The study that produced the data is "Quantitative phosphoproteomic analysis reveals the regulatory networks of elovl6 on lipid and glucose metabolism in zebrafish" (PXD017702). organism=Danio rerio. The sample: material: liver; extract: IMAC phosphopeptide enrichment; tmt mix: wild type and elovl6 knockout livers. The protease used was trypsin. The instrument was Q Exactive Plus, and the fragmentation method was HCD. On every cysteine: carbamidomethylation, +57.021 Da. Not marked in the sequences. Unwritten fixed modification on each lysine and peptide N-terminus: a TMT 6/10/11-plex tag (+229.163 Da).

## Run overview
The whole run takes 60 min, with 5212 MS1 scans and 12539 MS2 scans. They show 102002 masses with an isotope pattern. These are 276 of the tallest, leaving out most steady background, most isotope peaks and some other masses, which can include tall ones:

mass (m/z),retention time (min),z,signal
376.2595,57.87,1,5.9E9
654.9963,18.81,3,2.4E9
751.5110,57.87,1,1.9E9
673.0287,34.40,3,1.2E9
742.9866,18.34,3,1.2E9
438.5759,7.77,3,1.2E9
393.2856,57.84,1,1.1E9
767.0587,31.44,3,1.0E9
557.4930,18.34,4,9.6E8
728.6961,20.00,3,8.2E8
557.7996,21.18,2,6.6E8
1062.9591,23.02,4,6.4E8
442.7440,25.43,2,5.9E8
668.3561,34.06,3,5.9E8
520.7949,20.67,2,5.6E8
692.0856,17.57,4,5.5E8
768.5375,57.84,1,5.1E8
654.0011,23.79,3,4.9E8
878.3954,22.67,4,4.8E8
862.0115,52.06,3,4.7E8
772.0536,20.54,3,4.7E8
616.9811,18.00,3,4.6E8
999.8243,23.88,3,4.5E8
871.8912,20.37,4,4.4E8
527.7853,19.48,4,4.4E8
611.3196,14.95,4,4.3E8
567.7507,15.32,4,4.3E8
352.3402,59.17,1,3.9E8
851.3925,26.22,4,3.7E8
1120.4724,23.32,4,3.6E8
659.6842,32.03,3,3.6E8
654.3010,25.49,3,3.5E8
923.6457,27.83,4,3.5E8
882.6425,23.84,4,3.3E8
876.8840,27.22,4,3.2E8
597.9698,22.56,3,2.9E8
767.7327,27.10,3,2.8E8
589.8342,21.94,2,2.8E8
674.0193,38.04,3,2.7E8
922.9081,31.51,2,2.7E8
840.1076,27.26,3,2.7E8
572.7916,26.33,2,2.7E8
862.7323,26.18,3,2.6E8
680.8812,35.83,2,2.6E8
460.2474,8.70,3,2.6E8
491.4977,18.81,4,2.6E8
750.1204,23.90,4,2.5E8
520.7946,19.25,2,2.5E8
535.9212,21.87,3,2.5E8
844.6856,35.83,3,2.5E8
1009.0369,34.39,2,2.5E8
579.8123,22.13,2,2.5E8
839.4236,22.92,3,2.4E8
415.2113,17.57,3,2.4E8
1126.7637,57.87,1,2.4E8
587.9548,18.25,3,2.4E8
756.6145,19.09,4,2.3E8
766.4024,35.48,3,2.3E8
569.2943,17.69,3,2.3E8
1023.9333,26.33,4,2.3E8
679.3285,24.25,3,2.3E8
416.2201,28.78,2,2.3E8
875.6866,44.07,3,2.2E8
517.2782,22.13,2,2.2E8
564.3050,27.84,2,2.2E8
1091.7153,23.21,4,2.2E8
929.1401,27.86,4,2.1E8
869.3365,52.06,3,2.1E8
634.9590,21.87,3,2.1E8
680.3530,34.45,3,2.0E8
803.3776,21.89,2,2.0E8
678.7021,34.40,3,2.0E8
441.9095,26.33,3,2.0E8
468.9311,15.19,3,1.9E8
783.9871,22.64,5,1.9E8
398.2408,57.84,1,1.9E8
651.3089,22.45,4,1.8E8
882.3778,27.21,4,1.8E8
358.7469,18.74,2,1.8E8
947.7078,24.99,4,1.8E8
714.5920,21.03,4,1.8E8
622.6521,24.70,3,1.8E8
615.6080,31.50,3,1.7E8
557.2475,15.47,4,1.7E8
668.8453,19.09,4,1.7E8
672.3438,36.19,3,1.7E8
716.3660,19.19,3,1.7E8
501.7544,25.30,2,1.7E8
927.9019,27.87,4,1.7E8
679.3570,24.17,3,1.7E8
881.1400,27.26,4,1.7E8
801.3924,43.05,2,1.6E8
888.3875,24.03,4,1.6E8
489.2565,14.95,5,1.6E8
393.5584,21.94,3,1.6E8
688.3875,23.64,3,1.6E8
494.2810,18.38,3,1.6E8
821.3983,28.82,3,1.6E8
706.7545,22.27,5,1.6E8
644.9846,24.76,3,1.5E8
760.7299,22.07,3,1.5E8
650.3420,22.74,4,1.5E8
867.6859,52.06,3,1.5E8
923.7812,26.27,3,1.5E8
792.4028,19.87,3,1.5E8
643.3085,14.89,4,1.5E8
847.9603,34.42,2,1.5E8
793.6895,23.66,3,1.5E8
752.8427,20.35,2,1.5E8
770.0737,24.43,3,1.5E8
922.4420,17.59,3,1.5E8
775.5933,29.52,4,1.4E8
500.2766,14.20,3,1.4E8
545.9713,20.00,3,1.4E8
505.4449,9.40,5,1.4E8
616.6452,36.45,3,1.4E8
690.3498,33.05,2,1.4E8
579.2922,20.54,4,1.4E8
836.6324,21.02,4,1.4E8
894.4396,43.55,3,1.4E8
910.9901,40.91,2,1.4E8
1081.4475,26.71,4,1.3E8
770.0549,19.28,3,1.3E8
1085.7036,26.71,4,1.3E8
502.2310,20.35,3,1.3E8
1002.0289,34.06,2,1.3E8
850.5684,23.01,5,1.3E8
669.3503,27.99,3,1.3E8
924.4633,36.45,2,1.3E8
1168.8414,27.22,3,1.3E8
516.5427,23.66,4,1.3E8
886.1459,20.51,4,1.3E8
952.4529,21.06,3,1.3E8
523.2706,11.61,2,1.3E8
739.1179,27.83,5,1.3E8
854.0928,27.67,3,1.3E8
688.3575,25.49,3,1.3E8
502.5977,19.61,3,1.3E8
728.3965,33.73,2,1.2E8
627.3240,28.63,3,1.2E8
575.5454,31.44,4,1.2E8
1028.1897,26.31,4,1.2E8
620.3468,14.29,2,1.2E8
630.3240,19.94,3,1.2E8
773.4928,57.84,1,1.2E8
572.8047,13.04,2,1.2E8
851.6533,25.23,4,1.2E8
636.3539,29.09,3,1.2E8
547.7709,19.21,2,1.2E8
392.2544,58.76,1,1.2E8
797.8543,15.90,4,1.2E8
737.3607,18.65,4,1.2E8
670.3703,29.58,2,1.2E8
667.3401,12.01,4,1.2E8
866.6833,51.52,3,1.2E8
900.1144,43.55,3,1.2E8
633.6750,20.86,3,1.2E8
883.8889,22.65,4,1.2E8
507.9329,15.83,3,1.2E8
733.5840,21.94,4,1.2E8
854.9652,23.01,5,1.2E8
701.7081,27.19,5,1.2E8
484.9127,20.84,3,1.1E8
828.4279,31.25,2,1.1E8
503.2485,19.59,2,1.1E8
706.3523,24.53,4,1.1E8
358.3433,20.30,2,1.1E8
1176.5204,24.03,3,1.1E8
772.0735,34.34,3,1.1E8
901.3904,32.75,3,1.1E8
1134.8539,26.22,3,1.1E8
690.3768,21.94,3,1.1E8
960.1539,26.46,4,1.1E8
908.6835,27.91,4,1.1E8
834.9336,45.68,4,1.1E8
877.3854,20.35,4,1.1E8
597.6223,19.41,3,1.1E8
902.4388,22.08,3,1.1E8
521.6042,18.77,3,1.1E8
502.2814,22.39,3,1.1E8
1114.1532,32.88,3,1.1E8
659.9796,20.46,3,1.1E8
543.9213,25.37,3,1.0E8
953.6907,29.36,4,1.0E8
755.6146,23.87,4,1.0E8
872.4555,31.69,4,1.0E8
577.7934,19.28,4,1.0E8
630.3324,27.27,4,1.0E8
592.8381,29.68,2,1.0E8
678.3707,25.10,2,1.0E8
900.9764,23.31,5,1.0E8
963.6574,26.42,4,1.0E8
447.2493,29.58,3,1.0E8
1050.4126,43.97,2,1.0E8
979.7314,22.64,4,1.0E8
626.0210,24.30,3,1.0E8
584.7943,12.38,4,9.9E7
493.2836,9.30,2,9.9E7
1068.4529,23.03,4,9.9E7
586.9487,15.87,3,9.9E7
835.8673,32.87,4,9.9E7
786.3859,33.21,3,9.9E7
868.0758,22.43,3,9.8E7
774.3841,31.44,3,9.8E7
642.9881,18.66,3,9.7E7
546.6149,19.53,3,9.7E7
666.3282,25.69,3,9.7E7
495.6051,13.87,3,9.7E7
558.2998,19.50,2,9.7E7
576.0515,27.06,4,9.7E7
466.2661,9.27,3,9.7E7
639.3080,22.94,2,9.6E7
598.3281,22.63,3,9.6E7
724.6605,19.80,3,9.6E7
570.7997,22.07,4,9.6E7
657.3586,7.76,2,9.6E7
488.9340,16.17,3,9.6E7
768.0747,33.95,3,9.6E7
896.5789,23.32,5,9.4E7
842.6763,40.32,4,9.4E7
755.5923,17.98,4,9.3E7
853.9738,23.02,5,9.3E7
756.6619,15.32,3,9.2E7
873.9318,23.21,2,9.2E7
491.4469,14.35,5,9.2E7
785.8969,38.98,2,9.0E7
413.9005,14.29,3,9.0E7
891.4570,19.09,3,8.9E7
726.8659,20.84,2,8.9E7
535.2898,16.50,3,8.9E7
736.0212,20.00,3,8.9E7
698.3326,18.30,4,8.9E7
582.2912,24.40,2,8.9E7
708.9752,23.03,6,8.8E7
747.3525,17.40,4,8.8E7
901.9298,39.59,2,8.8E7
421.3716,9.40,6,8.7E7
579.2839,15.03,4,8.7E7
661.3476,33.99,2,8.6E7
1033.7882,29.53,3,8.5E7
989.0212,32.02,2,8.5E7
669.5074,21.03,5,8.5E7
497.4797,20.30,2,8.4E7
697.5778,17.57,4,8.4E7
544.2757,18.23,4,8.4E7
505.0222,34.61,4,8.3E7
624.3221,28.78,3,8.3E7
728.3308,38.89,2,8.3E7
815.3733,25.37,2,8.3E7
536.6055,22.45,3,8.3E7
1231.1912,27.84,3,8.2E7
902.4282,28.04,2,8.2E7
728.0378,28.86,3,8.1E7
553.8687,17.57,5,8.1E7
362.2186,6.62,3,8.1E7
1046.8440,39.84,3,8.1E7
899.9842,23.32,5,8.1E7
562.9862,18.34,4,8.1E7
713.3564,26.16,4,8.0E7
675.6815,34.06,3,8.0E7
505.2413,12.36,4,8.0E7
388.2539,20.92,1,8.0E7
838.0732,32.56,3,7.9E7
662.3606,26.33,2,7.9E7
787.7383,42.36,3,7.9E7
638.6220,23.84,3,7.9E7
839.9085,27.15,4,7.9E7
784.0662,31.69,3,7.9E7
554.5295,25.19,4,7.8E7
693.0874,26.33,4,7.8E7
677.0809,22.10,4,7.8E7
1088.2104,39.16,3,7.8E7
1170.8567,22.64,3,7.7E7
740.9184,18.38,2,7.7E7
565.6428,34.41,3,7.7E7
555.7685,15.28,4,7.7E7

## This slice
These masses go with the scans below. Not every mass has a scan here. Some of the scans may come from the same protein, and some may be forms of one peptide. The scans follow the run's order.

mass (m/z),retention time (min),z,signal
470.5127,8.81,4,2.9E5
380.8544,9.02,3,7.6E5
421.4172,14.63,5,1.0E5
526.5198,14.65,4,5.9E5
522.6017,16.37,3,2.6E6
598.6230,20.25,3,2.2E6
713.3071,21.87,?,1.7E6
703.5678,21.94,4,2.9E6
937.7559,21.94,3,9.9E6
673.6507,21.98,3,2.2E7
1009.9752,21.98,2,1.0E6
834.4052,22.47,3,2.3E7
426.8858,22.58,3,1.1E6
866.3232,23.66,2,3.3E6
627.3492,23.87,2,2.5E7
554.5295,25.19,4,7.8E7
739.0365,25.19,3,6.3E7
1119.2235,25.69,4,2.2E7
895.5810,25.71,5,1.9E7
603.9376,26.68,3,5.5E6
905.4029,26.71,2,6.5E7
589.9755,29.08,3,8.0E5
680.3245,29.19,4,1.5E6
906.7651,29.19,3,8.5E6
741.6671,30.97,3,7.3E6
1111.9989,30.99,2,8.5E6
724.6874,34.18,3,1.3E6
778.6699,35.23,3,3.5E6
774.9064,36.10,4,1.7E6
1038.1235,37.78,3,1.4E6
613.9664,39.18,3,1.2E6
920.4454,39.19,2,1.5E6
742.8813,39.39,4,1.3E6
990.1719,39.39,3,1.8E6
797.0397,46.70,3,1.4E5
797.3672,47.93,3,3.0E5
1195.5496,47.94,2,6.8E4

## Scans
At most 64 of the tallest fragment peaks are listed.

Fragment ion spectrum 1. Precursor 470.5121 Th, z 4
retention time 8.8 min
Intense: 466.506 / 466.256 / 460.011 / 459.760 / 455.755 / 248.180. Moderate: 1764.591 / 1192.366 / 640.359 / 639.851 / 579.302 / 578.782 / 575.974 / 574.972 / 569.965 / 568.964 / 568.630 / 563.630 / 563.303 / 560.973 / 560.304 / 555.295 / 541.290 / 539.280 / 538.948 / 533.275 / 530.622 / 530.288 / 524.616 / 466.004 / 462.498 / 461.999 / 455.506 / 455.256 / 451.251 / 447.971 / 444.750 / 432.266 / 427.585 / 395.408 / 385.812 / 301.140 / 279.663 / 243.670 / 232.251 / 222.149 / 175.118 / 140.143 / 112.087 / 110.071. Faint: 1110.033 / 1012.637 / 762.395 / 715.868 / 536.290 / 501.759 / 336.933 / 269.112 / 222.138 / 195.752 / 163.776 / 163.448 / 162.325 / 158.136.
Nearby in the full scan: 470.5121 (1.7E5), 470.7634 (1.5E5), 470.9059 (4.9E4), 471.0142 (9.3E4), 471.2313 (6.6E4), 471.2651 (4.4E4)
Matches: not identified

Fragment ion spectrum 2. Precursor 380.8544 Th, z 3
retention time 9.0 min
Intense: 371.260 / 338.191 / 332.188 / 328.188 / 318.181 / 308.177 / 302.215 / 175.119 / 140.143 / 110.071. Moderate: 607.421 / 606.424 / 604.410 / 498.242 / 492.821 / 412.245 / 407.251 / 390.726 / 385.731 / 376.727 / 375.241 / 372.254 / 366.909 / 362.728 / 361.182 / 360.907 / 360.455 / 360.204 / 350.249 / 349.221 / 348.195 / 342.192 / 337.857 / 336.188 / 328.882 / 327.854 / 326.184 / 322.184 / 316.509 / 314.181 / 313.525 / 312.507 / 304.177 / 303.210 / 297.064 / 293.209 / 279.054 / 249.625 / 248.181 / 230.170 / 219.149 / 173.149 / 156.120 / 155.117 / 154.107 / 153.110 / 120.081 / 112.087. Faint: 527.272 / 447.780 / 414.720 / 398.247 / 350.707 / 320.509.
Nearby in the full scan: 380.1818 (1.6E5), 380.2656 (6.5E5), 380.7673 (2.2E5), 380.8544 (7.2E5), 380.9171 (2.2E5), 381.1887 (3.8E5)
Matches: no confident match

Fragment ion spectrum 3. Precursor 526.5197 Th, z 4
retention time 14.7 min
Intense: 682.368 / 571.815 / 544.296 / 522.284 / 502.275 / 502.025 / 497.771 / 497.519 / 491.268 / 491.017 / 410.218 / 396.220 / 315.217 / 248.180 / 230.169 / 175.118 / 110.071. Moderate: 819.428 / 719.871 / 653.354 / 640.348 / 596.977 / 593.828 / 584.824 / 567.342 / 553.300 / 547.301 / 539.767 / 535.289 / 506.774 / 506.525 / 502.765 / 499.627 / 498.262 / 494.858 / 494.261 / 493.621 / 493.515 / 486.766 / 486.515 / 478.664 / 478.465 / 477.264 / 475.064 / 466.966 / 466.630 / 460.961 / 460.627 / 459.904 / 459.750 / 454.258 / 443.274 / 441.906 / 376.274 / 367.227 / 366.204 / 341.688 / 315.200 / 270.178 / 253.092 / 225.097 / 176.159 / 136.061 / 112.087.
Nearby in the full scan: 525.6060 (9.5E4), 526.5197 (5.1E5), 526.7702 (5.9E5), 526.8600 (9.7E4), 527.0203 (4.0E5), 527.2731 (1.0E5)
Matches:
1. HSIDHVCQTS[+79.9663]PKR, probable, 95%
2. HSIDHVCQT[+79.9663]SPKR, outside chance, 5%
Explained peaks (best match):
immonium H: 110.071
y3++: 315.217
precursor-H3PO4++++: 502.025
b4: 682.368
tag ion: 230.169
b5++: 410.218
precursor-H3PO4++++ isotope: 502.275
y7-H3PO4++: 544.296
y1: 175.118
y8-H3PO4++: 593.828
b2: 454.258
b1: 367.227
b4++: 341.688
b5: 819.428
immonium R-NH3: 112.087
b6++: 459.750
y10-H3PO4++: 719.871
b7++: 539.767
b3: 567.342

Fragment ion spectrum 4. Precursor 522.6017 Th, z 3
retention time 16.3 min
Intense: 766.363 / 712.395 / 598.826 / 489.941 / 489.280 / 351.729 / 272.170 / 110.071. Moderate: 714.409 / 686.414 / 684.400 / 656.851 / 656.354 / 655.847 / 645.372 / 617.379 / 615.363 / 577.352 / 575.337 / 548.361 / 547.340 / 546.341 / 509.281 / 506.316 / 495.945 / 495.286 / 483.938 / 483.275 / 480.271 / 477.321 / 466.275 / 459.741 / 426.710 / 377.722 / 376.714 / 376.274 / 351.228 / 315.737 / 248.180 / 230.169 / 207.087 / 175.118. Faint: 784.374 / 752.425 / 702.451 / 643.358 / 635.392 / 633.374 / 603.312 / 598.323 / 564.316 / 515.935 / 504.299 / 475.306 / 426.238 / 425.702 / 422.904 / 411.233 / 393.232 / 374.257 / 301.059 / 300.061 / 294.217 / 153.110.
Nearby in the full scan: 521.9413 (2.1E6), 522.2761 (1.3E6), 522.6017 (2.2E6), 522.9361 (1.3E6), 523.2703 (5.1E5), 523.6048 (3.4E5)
Matches:
1. KDPCPAS[+79.9663]PR, secure, 99%
Explained peaks:
precursor-H3PO4+++: 489.941
b2++: 351.729
y2: 272.170
b7-H3PO4++: 598.826
y7-H3PO4: 766.363
tag ion: 230.169
b4++: 480.271
y1: 175.118
y5-H3PO4: 509.281
b6++: 564.316
b2: 702.451
b1++: 294.217

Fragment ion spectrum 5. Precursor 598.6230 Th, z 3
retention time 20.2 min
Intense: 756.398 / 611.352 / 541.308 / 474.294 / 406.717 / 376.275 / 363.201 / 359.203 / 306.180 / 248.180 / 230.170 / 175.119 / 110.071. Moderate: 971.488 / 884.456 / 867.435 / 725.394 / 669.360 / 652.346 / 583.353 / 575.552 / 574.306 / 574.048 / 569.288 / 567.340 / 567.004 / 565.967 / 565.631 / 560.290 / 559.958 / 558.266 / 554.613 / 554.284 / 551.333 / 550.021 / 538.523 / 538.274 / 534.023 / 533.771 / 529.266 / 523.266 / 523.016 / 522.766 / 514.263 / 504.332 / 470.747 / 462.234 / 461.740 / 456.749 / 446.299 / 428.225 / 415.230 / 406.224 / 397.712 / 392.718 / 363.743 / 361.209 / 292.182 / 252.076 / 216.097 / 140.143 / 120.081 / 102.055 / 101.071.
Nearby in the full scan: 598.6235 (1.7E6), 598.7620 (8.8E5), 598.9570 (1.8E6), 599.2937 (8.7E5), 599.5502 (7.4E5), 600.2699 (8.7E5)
Matches:
1. MLHNSQSQLS[+79.9663]PSR, secure, 99%
Explained peaks:
immonium H: 110.071
b2: 474.294
b4++: 363.201
y7-H3PO4: 756.398
tag ion: 230.170
b3++: 306.180
y3: 359.203
b5++: 406.717
y5-H3PO4: 541.308
y1: 175.119
b3: 611.352
precursor-H3PO4+++: 565.967
b1: 361.209
y9-H3PO4: 971.488
b6++: 470.747
b5-H2O++: 397.712
y8-H3PO4: 884.456
b6-H2O++: 461.740
y4-H3PO4: 428.225
b7++: 514.263
immonium Q: 101.071
b8-H2O++: 569.288
a3: 583.353
a2: 446.299
b6-NH3++: 462.234
int. SQ: 216.097
y6-H3PO4: 669.360
b4: 725.394

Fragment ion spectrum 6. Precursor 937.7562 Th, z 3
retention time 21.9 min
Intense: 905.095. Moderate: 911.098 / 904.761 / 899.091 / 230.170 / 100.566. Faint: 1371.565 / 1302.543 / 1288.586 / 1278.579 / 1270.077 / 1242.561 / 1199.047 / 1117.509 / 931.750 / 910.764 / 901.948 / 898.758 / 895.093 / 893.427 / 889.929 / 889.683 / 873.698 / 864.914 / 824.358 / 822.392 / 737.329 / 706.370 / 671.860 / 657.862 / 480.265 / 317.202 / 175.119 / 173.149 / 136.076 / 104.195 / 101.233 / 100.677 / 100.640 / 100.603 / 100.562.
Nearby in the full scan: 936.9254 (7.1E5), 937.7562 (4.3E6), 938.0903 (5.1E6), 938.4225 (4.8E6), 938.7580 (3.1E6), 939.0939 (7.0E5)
Matches:
1. SYGGGGGGYKS[+79.9663]GGGGYSSGGGGGYNR, probable, 90%
Explained peaks:
precursor-H3PO4+++: 905.095
tag ion: 230.170
b11-H3PO4++: 706.370
b10++: 671.860
precursor-H2O+++: 931.750
y15: 1302.543
y1: 175.119
b1: 317.202
b25-H3PO4++: 1270.077
y25-H3PO4++: 1199.047
b2: 480.265
y17-H3PO4++: 864.914
y16-H3PO4: 1371.565
y24-H3PO4++: 1117.509
y8: 737.329
y9: 824.358
immonium Y: 136.076
b8: 822.392
b16-H3PO4++: 901.948

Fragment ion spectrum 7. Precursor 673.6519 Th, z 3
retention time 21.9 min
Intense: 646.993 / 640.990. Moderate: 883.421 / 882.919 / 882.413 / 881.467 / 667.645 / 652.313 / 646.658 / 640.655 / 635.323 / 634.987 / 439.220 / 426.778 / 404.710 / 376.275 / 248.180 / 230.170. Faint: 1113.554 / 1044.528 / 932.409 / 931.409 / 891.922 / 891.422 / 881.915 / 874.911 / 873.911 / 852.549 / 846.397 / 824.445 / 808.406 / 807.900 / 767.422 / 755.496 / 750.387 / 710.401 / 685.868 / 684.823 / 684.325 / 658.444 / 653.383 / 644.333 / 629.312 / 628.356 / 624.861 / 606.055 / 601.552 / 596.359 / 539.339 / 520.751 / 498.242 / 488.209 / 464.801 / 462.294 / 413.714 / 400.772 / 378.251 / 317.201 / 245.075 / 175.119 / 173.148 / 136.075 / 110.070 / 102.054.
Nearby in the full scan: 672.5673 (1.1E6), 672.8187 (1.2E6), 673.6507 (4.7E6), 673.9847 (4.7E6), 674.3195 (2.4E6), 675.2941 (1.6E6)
Matches:
1. SYGDRS[+79.9663]YGGGGGGYK, secure, 99%
Explained peaks:
precursor-H3PO4+++: 640.990
tag ion: 230.170
y11-H3PO4++: 635.323
b6-H3PO4++: 439.220
b4: 652.313
y1: 376.275
b5++: 404.710
y8: 881.467
precursor-H2O+++: 667.645
y9: 1044.528
immonium Y: 136.075
y7: 824.445
b7-H3PO4++: 520.751
y5: 710.401
y6: 767.422
y3: 596.359
y4: 653.383
b6++: 488.209
b1: 317.201
y2: 539.339
y10-H3PO4: 1113.554
b5: 808.406

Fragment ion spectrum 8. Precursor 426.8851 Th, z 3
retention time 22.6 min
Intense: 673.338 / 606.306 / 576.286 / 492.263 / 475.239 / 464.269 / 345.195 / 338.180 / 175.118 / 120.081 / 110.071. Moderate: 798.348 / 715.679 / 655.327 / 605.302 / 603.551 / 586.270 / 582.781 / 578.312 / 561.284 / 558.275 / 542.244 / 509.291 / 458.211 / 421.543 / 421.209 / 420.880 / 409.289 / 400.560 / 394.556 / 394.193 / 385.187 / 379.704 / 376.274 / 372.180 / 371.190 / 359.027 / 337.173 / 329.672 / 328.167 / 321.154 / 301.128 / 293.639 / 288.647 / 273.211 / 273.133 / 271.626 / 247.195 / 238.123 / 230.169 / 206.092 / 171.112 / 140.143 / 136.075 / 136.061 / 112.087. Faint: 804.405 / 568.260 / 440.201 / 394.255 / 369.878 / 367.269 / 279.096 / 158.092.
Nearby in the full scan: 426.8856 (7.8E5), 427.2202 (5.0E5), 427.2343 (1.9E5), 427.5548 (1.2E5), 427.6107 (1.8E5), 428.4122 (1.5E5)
Matches:
1. DFNPTHYR, secure, 99%
Explained peaks:
b3: 606.306
y3: 475.239
b1: 345.195
b2: 492.263
immonium H: 110.071
immonium F: 120.081
y1: 175.118
y5: 673.338
y4: 576.286
y2: 338.180
a2: 464.269
a3: 578.312
tag ion: 230.169
y5++: 337.173
y3++: 238.123
precursor-H2O+++: 420.880
y4++: 288.647
y5-H2O: 655.327
immonium Y: 136.075
immonium R-NH3: 112.087
y4-H2O: 558.275
y6++: 394.193
y3-NH3: 458.211
y5-H2O++: 328.167
precursor-NH3+++ isotope: 421.543
precursor-NH3+++: 421.209
int. HY: 301.128
y2-NH3: 321.154
int. HY-CO: 273.133
y6-H2O++: 385.187
b5: 804.405
y1-NH3: 158.092

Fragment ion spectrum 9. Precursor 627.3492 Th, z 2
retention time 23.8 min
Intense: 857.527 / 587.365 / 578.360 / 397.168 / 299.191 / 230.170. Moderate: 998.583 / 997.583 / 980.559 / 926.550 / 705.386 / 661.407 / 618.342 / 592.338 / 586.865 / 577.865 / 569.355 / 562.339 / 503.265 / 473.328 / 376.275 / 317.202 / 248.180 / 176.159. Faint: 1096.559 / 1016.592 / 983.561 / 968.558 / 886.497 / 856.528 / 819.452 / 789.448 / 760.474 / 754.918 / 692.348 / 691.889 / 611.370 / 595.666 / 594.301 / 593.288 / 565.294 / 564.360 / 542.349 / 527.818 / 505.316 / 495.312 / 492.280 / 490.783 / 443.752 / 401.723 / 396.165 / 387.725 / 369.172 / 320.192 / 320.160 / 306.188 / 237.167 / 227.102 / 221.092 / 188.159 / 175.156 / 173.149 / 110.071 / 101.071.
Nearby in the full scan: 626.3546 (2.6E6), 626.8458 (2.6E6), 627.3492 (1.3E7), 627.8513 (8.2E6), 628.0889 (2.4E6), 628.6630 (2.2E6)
Matches:
1. S[+79.9663]PVVGEK, secure, 99%
Explained peaks:
precursor-H3PO4++: 578.360
y6: 857.527
b1: 397.168
tag ion: 230.170
y3: 562.339
y1: 376.275
y4: 661.407
precursor-H2O++: 618.342
b3: 593.288
a1: 369.172
y2: 505.316
a3: 565.294
y5: 760.474
b3-H3PO4: 495.312

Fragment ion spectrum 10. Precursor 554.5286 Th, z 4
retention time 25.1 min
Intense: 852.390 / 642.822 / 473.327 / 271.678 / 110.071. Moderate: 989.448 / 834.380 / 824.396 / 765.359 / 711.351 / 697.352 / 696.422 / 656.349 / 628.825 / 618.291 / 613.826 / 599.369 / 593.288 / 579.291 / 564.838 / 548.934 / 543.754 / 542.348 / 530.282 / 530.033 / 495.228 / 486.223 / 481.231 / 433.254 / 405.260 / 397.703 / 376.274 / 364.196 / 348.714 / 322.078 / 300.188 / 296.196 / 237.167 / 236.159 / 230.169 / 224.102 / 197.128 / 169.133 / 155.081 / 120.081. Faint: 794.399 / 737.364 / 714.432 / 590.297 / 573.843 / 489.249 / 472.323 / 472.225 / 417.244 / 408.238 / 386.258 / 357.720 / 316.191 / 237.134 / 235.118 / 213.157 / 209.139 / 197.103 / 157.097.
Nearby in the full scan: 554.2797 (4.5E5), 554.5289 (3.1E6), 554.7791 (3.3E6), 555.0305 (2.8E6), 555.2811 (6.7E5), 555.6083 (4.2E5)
Matches:
1. DSGEFSHPVVHPGS[+79.9663]PK, secure, 99%
Explained peaks:
immonium H: 110.071
y2: 473.327
b6: 852.390
y3-H3PO4++: 271.678
b10++: 642.822
b9++: 593.288
b4: 618.291
y9-H3PO4++: 564.838
y5-H3PO4: 696.422
y5++: 397.703
b7++: 495.228
immonium F: 120.081
b6-H2O: 834.380
b5: 765.359
y1: 376.274
y5-H3PO4++: 348.714
precursor-H3PO4++++ isotope: 530.282
precursor-H3PO4++++: 530.033
b11++: 711.351
y4: 697.352
y4-H3PO4: 599.369
y9++: 613.826
tag ion: 230.169
y3-H3PO4: 542.348
int. HPVV: 433.254
b7: 989.448
y2++: 237.167
b7-H2O++: 486.223
int. PV: 197.128
y4-H3PO4++: 300.188
int. PGS[+79.9663]: 322.078
int. PG: 155.081
int. PVV: 296.196
b8++: 543.754
int. PV-CO: 169.133
a6: 824.396
int. HP: 235.118
y5: 794.399
int. VH: 237.134
int. VH-CO: 209.139
b3: 489.249
y6-H3PO4++: 417.244
a4: 590.297
a5: 737.364

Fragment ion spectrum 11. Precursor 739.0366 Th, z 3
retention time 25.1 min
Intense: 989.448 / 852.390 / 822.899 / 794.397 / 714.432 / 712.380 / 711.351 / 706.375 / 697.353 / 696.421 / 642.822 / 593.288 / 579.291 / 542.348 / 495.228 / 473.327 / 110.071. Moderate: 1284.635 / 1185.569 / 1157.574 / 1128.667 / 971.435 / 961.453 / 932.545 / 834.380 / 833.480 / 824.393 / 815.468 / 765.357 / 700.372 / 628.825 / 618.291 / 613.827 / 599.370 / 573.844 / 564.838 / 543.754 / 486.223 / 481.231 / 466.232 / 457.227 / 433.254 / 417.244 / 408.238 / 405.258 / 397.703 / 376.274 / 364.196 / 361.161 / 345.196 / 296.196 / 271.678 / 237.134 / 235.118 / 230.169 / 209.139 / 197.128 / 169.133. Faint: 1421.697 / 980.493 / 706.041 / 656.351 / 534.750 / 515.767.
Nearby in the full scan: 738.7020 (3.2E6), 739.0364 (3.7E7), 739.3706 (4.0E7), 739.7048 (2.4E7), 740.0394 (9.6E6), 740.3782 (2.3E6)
The same neutral mass as scan 10, in a different charge state and at about the same time. The peaks in common include scan 10's b9++, b10++, b11++, y1, y2, y5, y5++ and y9++.
Matches:
1. DSGEFSHPVVHPGS[+79.9663]PK, secure, 99%
Explained peaks:
y2: 473.327
y5-H3PO4: 696.421
precursor-H3PO4+++: 706.375
b9++: 593.288
b10++: 642.822
immonium H: 110.071
b11++: 711.351
b7++: 495.228
b7: 989.448
b6: 852.390
b14-H3PO4++: 822.899
y3-H3PO4: 542.348
y5: 794.397
y9-H3PO4++: 564.838
tag ion: 230.169
b7-H2O++: 486.223
y4-H3PO4: 599.370
int. HP: 235.118
b4: 618.291
a7: 961.453
b10: 1284.635
b8++: 543.754
int. HPVV: 433.254
b6-H2O: 834.380
b5: 765.357
y6-H3PO4++: 417.244
b9: 1185.569
y1: 376.274
y6++: 466.232
y6-H3PO4: 833.480
y9++: 613.827
b7-H2O: 971.435
int. PV: 197.128
y5++: 397.703
int. PV-CO: 169.133
int. VH: 237.134
int. PVV: 296.196
b1: 345.196
a6: 824.393
y7-H3PO4: 932.545
y6-H2O++: 457.227
y3-H3PO4++: 271.678
int. VH-CO: 209.139
y9-H3PO4: 1128.667
a9: 1157.574
b11: 1421.697
b8-H2O++: 534.750
y7++: 515.767

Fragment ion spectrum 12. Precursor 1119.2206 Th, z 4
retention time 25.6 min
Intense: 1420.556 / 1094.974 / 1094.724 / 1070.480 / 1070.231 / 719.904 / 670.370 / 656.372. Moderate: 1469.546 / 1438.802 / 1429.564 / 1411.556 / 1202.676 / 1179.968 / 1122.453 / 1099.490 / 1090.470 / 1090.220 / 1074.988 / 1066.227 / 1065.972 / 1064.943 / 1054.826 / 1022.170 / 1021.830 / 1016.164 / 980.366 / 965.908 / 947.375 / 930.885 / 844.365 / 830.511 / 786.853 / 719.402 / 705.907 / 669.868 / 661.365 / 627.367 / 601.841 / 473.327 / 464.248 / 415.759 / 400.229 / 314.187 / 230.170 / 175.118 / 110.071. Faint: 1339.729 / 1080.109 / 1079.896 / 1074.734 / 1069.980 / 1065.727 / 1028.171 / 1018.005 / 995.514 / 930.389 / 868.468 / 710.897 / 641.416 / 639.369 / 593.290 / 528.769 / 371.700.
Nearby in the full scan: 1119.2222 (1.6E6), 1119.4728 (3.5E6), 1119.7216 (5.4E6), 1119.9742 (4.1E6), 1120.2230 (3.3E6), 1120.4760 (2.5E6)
Matches:
1. GKGEPTSSHVPAES[+79.9663]DDDS[+79.9663]EAGDDEEEEEWNARPQR, secure, 99%
Explained peaks:
b9++: 670.370
b10++: 719.904
precursor-H3PO4++++ isotope: 1094.974
precursor-H3PO4++++: 1094.724
y5++: 314.187
b8++: 601.841
b4++: 415.759
y3: 400.229
y13++: 844.365
b9-H2O++: 661.365
y12++: 786.853
y25-H3PO4++: 1469.546
b10: 1438.802
y7++: 464.248
y19-H3PO4++: 1122.453
immonium H: 110.071
b4: 830.511
y16++: 965.908
y18-H3PO4++: 1064.943
b8: 1202.676
y1: 175.118
y15++ isotope: 930.885
tag ion: 230.170
y20-H3PO4++: 1179.968
y5: 627.367
b13++: 868.468
b10-H2O++: 710.897
b16-H3PO4++: 1018.005
y9++: 593.290
y15++: 930.389
b9: 1339.729
y8++: 528.769

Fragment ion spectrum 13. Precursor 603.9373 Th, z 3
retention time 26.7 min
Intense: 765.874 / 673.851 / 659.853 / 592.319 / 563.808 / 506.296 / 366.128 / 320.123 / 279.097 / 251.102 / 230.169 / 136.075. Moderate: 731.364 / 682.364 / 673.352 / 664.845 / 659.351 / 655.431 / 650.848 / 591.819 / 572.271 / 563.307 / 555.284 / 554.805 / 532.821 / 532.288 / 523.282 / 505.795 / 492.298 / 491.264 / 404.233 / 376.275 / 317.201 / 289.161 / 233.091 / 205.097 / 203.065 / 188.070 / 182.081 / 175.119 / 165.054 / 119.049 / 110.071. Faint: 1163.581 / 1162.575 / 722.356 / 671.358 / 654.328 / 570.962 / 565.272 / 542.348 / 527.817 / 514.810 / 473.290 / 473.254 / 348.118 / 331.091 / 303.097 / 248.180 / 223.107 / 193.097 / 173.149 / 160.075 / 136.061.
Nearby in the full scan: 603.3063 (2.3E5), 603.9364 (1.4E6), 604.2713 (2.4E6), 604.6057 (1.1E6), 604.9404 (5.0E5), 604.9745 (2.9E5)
Matches:
1. SSSYKDGYDS[+79.9663]Y, secure, 99%
Explained peaks:
b7++: 592.319
immonium Y: 136.075
y3-H3PO4: 366.128
b6++: 563.808
b8++: 673.851
b5++: 506.296
tag ion: 230.169
int. YD: 279.097
y2-H3PO4: 251.102
b10-H3PO4++: 765.874
b9++: 731.364
b3: 491.264
y1: 182.081
b8-H2O++: 664.845
b1: 317.201
b2: 404.233
b6-H2O++: 554.805
b3-H2O: 473.254
int. KD: 473.290
b4: 654.328
b9-H2O++: 722.356

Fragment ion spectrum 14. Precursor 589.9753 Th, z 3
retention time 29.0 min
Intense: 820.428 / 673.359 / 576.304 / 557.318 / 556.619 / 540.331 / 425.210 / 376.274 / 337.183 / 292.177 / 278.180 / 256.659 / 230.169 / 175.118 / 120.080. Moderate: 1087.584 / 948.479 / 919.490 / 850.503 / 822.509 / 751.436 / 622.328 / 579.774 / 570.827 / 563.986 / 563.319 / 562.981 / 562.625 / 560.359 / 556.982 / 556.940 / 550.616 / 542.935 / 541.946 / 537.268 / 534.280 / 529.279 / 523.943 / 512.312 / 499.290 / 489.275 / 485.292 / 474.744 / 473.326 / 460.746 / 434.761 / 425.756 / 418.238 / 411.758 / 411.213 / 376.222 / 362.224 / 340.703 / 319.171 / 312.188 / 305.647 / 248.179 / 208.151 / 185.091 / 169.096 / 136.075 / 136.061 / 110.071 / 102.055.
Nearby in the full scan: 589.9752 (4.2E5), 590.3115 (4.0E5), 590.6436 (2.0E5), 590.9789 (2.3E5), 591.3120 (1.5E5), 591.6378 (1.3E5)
Matches:
1. RGS[+79.9663]APAVFPSAVGSR, secure, 99%
Explained peaks:
y7: 673.359
immonium F: 120.080
b4-H3PO4++: 292.177
b3-H3PO4++: 256.659
tag ion: 230.169
y6: 576.304
b6++: 425.210
y8: 820.428
y1: 175.118
y7++: 337.183
precursor-H3PO4+++: 557.318
b7-H3PO4++: 425.756
b3++: 305.647
y11: 1087.584
b7++: 474.744
b6-H3PO4++: 376.222
b7-H3PO4: 850.503
b5-H3PO4++: 340.703
b8-H3PO4++: 499.290
b3-H3PO4: 512.312
y3: 319.171
y9: 919.490
b6-H3PO4: 751.436
y5: 489.275
int. PS: 185.091
int. AP: 169.096
y4: 418.238
b7: 948.479

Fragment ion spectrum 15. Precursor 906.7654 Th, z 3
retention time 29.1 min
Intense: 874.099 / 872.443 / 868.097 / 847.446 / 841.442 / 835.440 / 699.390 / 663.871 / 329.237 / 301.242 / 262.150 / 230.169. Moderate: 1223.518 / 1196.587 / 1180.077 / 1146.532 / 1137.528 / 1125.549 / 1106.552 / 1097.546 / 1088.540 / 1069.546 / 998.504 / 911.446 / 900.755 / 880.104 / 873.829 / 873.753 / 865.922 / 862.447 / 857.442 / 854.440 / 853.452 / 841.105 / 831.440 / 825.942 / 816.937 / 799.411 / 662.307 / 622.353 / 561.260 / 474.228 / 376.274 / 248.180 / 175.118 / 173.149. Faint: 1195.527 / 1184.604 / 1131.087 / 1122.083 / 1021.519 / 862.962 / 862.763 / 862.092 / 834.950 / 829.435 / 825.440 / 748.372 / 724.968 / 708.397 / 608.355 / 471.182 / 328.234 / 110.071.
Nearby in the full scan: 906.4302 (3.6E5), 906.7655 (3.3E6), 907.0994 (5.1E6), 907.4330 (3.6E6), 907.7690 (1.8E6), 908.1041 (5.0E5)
Matches:
1. VPGGSGDSKT[+79.9663]APSS[+79.9663]PLTSPDSR, probable, 85%
2. VPGGSGDS[+79.9663]KTAPSS[+79.9663]PLTSPDSR, outside chance, 5%
Explained peaks (best match):
b1: 329.237
y2: 262.150
precursor-H3PO4+++: 874.099
tag ion: 230.169
y8: 872.443
a1: 301.242
b10-H3PO4++: 663.871
b11-H3PO4++: 699.390
b7: 799.411
y5: 561.260
y4: 474.228
y21-H3PO4++: 1146.532
y11-H3PO4: 1125.549
y1: 175.118
b9++: 622.353
y6: 662.307
y8-H2O: 854.440
y12-H3PO4: 1196.587
y11: 1223.518
y15-H3PO4++: 911.446
precursor-H2O+++: 900.755
b20-H3PO4++: 1180.077
b11++: 748.372
int. PGGSGD: 471.182
y21++: 1195.527

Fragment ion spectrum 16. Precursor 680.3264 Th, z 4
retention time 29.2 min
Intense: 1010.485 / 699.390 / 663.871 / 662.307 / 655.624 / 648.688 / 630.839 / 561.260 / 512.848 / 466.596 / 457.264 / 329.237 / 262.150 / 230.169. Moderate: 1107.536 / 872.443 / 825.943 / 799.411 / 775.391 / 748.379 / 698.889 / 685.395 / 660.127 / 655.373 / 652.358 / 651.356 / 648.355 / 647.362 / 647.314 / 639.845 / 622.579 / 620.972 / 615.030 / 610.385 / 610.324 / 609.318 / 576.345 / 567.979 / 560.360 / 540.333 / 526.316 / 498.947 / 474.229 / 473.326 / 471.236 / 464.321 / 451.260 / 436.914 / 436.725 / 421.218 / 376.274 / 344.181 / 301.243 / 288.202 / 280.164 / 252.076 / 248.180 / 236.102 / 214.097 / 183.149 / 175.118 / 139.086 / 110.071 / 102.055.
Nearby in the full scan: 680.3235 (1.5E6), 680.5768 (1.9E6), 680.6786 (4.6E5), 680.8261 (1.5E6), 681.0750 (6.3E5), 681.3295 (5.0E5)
The same neutral mass as scan 15, in a different charge state and at about the same time. A modification may sit on another residue here, which would move the fragments between the two sites. The peaks in common include scan 15's b7, b11++, y1, y2, y4, y5, y6 and y8.
Matches:
1. VPGGSGDS[+79.9663]KTAPSS[+79.9663]PLTSPDSR, uncertain, 60%
2. VPGGSGDSKT[+79.9663]APSS[+79.9663]PLTSPDSR, outside chance, 30%
3. VPGGS[+79.9663]GDSKTAPSS[+79.9663]PLTSPDSR, outside chance, 5%
Explained peaks (best match):
b11-H3PO4++: 699.390
y6: 662.307
y2: 262.150
tag ion: 230.169
b1: 329.237
y5: 561.260
b10-H3PO4++: 663.871
y4: 474.229
y1: 175.118
y8: 872.443
a1: 301.243
y7: 775.391
b7: 799.411
b11++: 748.379
y9-H3PO4++: 471.236
y8++: 436.725
b4: 540.333

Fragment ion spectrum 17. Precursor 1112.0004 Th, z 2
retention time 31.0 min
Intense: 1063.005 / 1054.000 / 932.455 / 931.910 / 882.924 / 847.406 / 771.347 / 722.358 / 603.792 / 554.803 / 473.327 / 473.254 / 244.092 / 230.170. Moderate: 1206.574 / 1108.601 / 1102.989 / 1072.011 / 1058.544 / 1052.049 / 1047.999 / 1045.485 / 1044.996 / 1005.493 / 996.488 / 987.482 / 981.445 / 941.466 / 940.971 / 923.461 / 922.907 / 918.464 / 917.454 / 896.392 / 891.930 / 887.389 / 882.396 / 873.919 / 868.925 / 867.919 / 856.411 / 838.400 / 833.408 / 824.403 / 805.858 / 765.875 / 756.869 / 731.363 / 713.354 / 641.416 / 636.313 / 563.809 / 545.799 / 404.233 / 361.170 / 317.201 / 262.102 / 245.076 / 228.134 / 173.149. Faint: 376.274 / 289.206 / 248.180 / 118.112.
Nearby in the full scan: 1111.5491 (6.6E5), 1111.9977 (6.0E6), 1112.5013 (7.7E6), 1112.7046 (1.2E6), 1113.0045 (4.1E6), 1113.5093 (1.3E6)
Matches:
1. SSS[+79.9663]YKDGYDSYAVQD, probable, 95%
Explained peaks:
precursor-H3PO4++: 1063.005
b12-H3PO4++: 882.924
b9-H3PO4++: 722.358
tag ion: 230.170
b9++: 771.347
b12++: 931.910
b13-H3PO4++: 932.455
b11-H3PO4++: 847.406
b3-H3PO4: 473.254
y2-H2O: 244.092
b14-H3PO4++: 996.488
y2: 262.102
y2-NH3: 245.076
b13++: 981.445
b1: 317.201
b14++: 1045.485
b11-H2O++: 887.389
int. VQ: 228.134
b10-H3PO4++: 765.875
b6-H3PO4: 1108.601
b11++: 896.392
b2: 404.233
b10-H2O++: 805.858
b12-H2O++: 922.907
b6: 1206.574
y3: 361.170
precursor-H2O++: 1102.989
b4-H3PO4: 636.313
a1: 289.206

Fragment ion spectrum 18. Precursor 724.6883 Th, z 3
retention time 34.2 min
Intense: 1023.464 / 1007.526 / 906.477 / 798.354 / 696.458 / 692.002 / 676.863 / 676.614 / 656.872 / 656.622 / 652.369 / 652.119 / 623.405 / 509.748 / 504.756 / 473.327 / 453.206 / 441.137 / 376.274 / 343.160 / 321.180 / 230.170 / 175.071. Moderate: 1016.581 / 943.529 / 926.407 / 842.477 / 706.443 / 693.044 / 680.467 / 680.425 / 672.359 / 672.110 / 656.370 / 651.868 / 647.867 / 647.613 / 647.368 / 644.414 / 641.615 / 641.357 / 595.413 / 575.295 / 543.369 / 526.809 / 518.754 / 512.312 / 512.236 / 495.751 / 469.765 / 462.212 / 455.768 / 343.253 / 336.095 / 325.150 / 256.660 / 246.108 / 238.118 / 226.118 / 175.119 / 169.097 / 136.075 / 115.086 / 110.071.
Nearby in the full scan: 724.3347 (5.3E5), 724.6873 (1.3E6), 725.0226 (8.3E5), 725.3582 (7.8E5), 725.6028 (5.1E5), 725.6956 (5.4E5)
Matches:
1. RGS[+79.9663]EPSLLPQGAYSMNR, secure, 99%
Explained peaks:
y9: 1023.464
tag ion: 230.170
y7: 798.354
b7-H2O++: 509.748
b6-H2O++: 453.206
b4-H3PO4++: 321.180
y9++: 512.236
b7++: 518.754
b8++: 575.295
immonium Y: 136.075
b7-H3PO4++: 469.765
b3-H3PO4: 512.312
b4-H3PO4: 641.357
y1: 175.119
y8: 926.407
b3-H3PO4++: 256.660
b6++: 462.212

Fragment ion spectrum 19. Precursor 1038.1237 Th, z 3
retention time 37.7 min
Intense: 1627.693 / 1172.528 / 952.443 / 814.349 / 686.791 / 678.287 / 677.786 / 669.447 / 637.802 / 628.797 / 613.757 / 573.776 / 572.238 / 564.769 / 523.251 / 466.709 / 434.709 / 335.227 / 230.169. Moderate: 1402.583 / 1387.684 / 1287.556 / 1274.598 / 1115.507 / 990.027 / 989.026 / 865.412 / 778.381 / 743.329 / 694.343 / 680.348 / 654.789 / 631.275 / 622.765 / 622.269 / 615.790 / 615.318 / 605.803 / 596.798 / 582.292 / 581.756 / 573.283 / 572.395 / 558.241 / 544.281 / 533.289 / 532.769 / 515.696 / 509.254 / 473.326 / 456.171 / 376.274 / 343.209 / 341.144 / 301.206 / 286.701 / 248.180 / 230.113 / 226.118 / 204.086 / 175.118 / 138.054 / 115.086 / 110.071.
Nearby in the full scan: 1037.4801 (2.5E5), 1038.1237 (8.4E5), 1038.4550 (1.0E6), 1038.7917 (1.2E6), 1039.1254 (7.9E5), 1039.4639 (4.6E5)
Matches:
1. S[+79.9663]FSM[+15.9949]HDLTQIPQDDGYSSYASNPAR, favoured, 80%
2. SFS[+79.9663]M[+15.9949]HDLTQIPQDDGYSSYASNPAR, outside chance, 15%
Explained peaks (best match):
y15: 1627.693
b6-H3PO4++: 466.709
b9-H3PO4++: 637.802
b9++: 686.791
b8-H2O++: 613.757
y15++: 814.349
y11: 1172.528
b7-H3PO4++: 523.251
y9: 952.443
b9-H2O++ isotope: 678.287
b9-H2O++: 677.786
b7++: 572.238
b8-H3PO4++: 573.776
tag ion: 230.169
b6++: 515.696
y13: 1402.583
int. PQ: 226.118
y12: 1287.556
y3: 343.209
int. PQDD: 456.171
b10-H3PO4++: 694.343
b10-H3PO4: 1387.684
y7: 778.381
y1: 175.118
y8: 865.412
y6: 615.318
int. PQD: 341.144
y5: 544.281
b8++: 622.765
b10++: 743.329
b9-H3PO4: 1274.598
b3-H3PO4: 533.289
int. TQ: 230.113
immonium H: 110.071
y10: 1115.507

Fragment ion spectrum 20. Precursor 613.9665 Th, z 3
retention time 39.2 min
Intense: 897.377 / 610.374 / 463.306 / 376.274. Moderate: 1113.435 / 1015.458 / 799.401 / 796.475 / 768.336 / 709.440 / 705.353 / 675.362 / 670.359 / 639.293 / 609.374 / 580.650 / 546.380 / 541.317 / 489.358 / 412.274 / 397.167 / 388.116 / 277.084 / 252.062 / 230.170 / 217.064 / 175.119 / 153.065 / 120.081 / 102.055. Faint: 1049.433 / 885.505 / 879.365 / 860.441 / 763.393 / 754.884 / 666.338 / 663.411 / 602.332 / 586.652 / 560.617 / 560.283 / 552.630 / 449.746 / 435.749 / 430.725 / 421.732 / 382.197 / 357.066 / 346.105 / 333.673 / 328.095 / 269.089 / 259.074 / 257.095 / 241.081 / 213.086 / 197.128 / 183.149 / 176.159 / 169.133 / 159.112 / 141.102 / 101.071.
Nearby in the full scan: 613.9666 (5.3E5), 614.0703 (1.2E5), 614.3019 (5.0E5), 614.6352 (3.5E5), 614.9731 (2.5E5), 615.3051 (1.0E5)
Matches:
1. S[+79.9663]LEEEM[+15.9949]SVFSK, secure, 99%
Explained peaks:
y3: 610.374
y2: 463.306
y1: 376.274
b5: 897.377
immonium F: 120.081
tag ion: 230.170
b4: 768.336
b3: 639.293
b2-H3PO4: 412.274
b7-H2O: 1113.435
b5-H3PO4: 799.401
b4-H3PO4: 670.359
immonium E: 102.055
b3-H3PO4: 541.317
y5: 796.475
y4: 709.440
b1: 397.167
int. EM[+15.9949]: 277.084
b5-H2O: 879.365
int. EM[+15.9949]-H2O: 259.074

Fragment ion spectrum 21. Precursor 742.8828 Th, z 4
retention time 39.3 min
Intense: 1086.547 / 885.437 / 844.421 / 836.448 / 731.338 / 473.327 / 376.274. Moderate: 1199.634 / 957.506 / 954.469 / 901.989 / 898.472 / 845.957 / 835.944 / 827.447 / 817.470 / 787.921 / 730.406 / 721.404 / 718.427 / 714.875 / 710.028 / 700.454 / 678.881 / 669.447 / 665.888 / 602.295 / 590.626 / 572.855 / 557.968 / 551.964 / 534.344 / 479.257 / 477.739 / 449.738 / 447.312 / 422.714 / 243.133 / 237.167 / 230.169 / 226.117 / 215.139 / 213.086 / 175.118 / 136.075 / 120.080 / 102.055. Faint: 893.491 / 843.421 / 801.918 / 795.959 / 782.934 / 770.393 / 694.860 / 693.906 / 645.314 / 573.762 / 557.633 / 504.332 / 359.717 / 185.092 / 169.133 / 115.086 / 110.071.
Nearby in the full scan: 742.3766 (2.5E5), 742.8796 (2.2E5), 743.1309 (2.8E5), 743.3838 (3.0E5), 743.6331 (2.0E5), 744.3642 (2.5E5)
Matches:
1. QEDEIIEIPDEGEKS[+79.9663]PSSAK, secure, 99%
Explained peaks:
y12-H3PO4++: 836.448
b5: 844.421
b7: 1086.547
b4: 731.338
y1: 376.274
tag ion: 230.169
b6: 957.506
y5: 718.427
int. EI: 243.133
y10-H3PO4++: 730.406
immonium E: 102.055
y12+++: 590.626
b8: 1199.634
int. PD: 213.086
y7-H3PO4++: 572.855
b3: 602.295
y11-H3PO4++: 787.921
y9++: 714.875
y9-H3PO4++: 665.888
int. EI-CO: 215.139
y3: 534.344
y2: 447.312
int. PS: 185.092
y10-H2O++: 770.393
y5++: 359.717

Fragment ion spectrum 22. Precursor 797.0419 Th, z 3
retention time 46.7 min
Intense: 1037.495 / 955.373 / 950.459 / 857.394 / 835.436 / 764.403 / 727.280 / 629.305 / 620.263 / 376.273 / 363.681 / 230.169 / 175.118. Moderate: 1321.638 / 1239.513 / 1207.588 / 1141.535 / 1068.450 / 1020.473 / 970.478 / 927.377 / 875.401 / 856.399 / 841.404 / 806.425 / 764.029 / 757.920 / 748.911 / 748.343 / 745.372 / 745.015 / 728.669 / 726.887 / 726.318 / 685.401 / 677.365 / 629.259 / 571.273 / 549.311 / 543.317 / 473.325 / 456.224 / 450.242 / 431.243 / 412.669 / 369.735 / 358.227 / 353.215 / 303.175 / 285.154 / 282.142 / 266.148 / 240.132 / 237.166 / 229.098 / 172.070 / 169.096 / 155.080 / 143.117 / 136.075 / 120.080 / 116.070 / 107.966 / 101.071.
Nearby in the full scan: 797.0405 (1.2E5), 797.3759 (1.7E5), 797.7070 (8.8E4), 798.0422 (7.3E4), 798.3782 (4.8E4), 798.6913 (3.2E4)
Matches:
1. SNS[+79.9663]EPMINGLSDASQVFQR, probable, 95%
Explained peaks:
y9: 1037.495
b4-H3PO4: 629.305
b6: 955.373
y6: 764.403
y7: 835.436
y1: 175.118
b4: 727.280
y8: 950.459
b6-H3PO4: 857.394
tag ion: 230.169
y12: 1321.638
y4: 549.311
immonium F: 120.080
b7: 1068.450
y3: 450.242
y11: 1207.588
int. ING: 285.154
b9: 1239.513
b7-H3PO4: 970.478
y2: 303.175
b2: 431.243
a6: 927.377
int. PMIN: 456.224
b9-H3PO4: 1141.535
y9-NH3: 1020.473
int. NG: 172.070
int. PM: 229.098
y5: 677.365
immonium Q: 101.071

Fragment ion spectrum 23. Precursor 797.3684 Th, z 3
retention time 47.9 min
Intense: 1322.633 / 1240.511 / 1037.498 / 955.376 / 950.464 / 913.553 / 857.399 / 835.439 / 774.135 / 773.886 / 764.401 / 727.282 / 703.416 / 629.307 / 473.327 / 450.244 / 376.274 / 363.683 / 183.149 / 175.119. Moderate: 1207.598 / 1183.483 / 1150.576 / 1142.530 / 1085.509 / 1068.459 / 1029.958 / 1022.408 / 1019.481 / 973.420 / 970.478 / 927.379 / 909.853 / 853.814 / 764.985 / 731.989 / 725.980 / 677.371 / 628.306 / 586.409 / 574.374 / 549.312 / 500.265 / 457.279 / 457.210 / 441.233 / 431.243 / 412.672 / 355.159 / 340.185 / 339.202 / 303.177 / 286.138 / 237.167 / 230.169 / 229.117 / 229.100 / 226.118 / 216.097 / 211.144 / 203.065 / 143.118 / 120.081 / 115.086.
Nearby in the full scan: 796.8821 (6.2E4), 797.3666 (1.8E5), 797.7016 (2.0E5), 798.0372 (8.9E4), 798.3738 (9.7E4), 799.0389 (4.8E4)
Against scan 22, the neutral mass is about 0.98 Da heavier. Recurring here: scan 22's y3, y4, y5, y6, y7, y8, y9 and y11. Shifted by that mass: scan 22's b9 to 1240.511, y12 to 1322.633.
Matches:
1. SNS[+79.9663]EPMIN[+0.9840]GLSDASQVFQR, probable, 90%
Explained peaks:
y9: 1037.498
b4-H3PO4: 629.307
b6: 955.376
y6: 764.401
y7: 835.439
y8: 950.464
b4: 727.282
y3: 450.244
b6-H3PO4: 857.399
y1: 175.119
b9: 1240.511
y12: 1322.633
y4: 549.312
tag ion: 230.169
y2: 303.177
b3-H3PO4: 500.265
int. IN[+0.9840]G: 286.138
y11: 1207.598
y5: 677.371
b7: 1068.459
int. PMIN[+0.9840]: 457.210
b7-H3PO4: 970.478
b9-H3PO4: 1142.530
b8: 1183.483
b8-H3PO4: 1085.509
immonium F: 120.081
y9-H2O: 1019.481
int. PM: 229.100
y10: 1150.576
b2: 431.243
int. IN[+0.9840]: 229.117
a6: 927.379
int. SD: 203.065
int. SQ: 216.097

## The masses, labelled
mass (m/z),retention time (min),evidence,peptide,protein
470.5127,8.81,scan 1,unlabelled,-
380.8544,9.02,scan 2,unlabelled,-
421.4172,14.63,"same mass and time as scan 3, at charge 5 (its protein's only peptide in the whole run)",HSIDHVCQTS[+79.9663]PKR (site uncertain),akap11 (rests on one peptide)
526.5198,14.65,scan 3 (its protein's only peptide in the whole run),HSIDHVCQTS[+79.9663]PKR (site uncertain),akap11 (rests on one peptide)
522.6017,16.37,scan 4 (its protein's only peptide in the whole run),KDPCPAS[+79.9663]PR,apbb2b (rests on one peptide)
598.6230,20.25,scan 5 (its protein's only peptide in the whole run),MLHNSQSQLS[+79.9663]PSR,supt20 (rests on one peptide)
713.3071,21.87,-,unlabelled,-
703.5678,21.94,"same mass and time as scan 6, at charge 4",SYGGGGGGYKS[+79.9663]GGGGYSSGGGGGYNR,cirbpa
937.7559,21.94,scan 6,SYGGGGGGYKS[+79.9663]GGGGYSSGGGGGYNR,cirbpa
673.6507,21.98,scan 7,SYGDRS[+79.9663]YGGGGGGYK,cirbpa
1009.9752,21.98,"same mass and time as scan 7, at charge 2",SYGDRS[+79.9663]YGGGGGGYK,cirbpa
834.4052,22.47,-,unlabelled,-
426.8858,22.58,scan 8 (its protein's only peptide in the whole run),DFNPTHYR,pmt (rests on one peptide)
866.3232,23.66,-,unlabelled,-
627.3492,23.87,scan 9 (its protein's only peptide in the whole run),S[+79.9663]PVVGEK,med16 (rests on one peptide)
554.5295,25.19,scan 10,DSGEFSHPVVHPGS[+79.9663]PK,acin1a
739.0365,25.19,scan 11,DSGEFSHPVVHPGS[+79.9663]PK,acin1a
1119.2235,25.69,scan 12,GKGEPTSSHVPAES[+79.9663]DDDS[+79.9663]EAGDDEEEEEWNARPQR,acin1a
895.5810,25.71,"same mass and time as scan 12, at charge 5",GKGEPTSSHVPAES[+79.9663]DDDS[+79.9663]EAGDDEEEEEWNARPQR,acin1a
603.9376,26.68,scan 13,SSSYKDGYDS[+79.9663]Y,cirbpa
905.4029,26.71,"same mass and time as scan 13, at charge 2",SSSYKDGYDS[+79.9663]Y,cirbpa
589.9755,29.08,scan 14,RGS[+79.9663]APAVFPSAVGSR,mkrn4
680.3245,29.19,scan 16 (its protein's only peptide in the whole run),VPGGSGDS[+79.9663]KTAPSS[+79.9663]PLTSPDSR (site uncertain),tex2 (rests on one peptide)
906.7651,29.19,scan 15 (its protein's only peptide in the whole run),VPGGSGDSKT[+79.9663]APSS[+79.9663]PLTSPDSR (site uncertain),tex2 (rests on one peptide)
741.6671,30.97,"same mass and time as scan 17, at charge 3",SSS[+79.9663]YKDGYDSYAVQD,cirbpa
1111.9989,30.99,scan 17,SSS[+79.9663]YKDGYDSYAVQD,cirbpa
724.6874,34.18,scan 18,RGS[+79.9663]EPSLLPQGAYSMNR,mkrn4
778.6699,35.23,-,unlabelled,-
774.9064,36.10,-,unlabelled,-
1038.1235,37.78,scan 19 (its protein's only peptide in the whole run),S[+79.9663]FSM[+15.9949]HDLTQIPQDDGYSSYASNPAR (site uncertain),reep3 (rests on one peptide)
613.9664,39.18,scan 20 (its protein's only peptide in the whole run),S[+79.9663]LEEEM[+15.9949]SVFSK,septin10 (rests on one peptide)
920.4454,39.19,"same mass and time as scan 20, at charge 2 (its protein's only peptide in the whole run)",S[+79.9663]LEEEM[+15.9949]SVFSK,septin10 (rests on one peptide)
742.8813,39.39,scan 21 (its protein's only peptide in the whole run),QEDEIIEIPDEGEKS[+79.9663]PSSAK,chd4b (rests on one peptide)
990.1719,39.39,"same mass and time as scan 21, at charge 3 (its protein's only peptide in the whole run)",QEDEIIEIPDEGEKS[+79.9663]PSSAK,chd4b (rests on one peptide)
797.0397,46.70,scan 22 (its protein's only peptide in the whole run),SNS[+79.9663]EPMINGLSDASQVFQR,pabir2 (rests on one peptide)
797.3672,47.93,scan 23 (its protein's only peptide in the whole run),SNS[+79.9663]EPMIN[+0.9840]GLSDASQVFQR,pabir2 (rests on one peptide)
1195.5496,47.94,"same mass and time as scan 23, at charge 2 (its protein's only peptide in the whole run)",SNS[+79.9663]EPMIN[+0.9840]GLSDASQVFQR,pabir2 (rests on one peptide)

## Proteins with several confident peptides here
- Scans 6, 7, 13 and 17: 4 peptides of Cold-inducible RNA-binding protein A (cirbpa, Q566W6). These scans cover residues 131-161 and 171-185 of its 185 residues.
- Scans 10, 11 and 12: 2 peptides of Uncharacterized protein acin1a isoform X1 (acin1a, A0A8M2BIJ9). These scans cover residues 179-213 and 1035-1050 of its 1911 residues.
- Scans 14 and 18: 2 peptides of RING-type E3 ubiquitin transferase (mkrn4, A0A8M2BED9). These scans cover residues 85-99 and 105-121 of its 402 residues.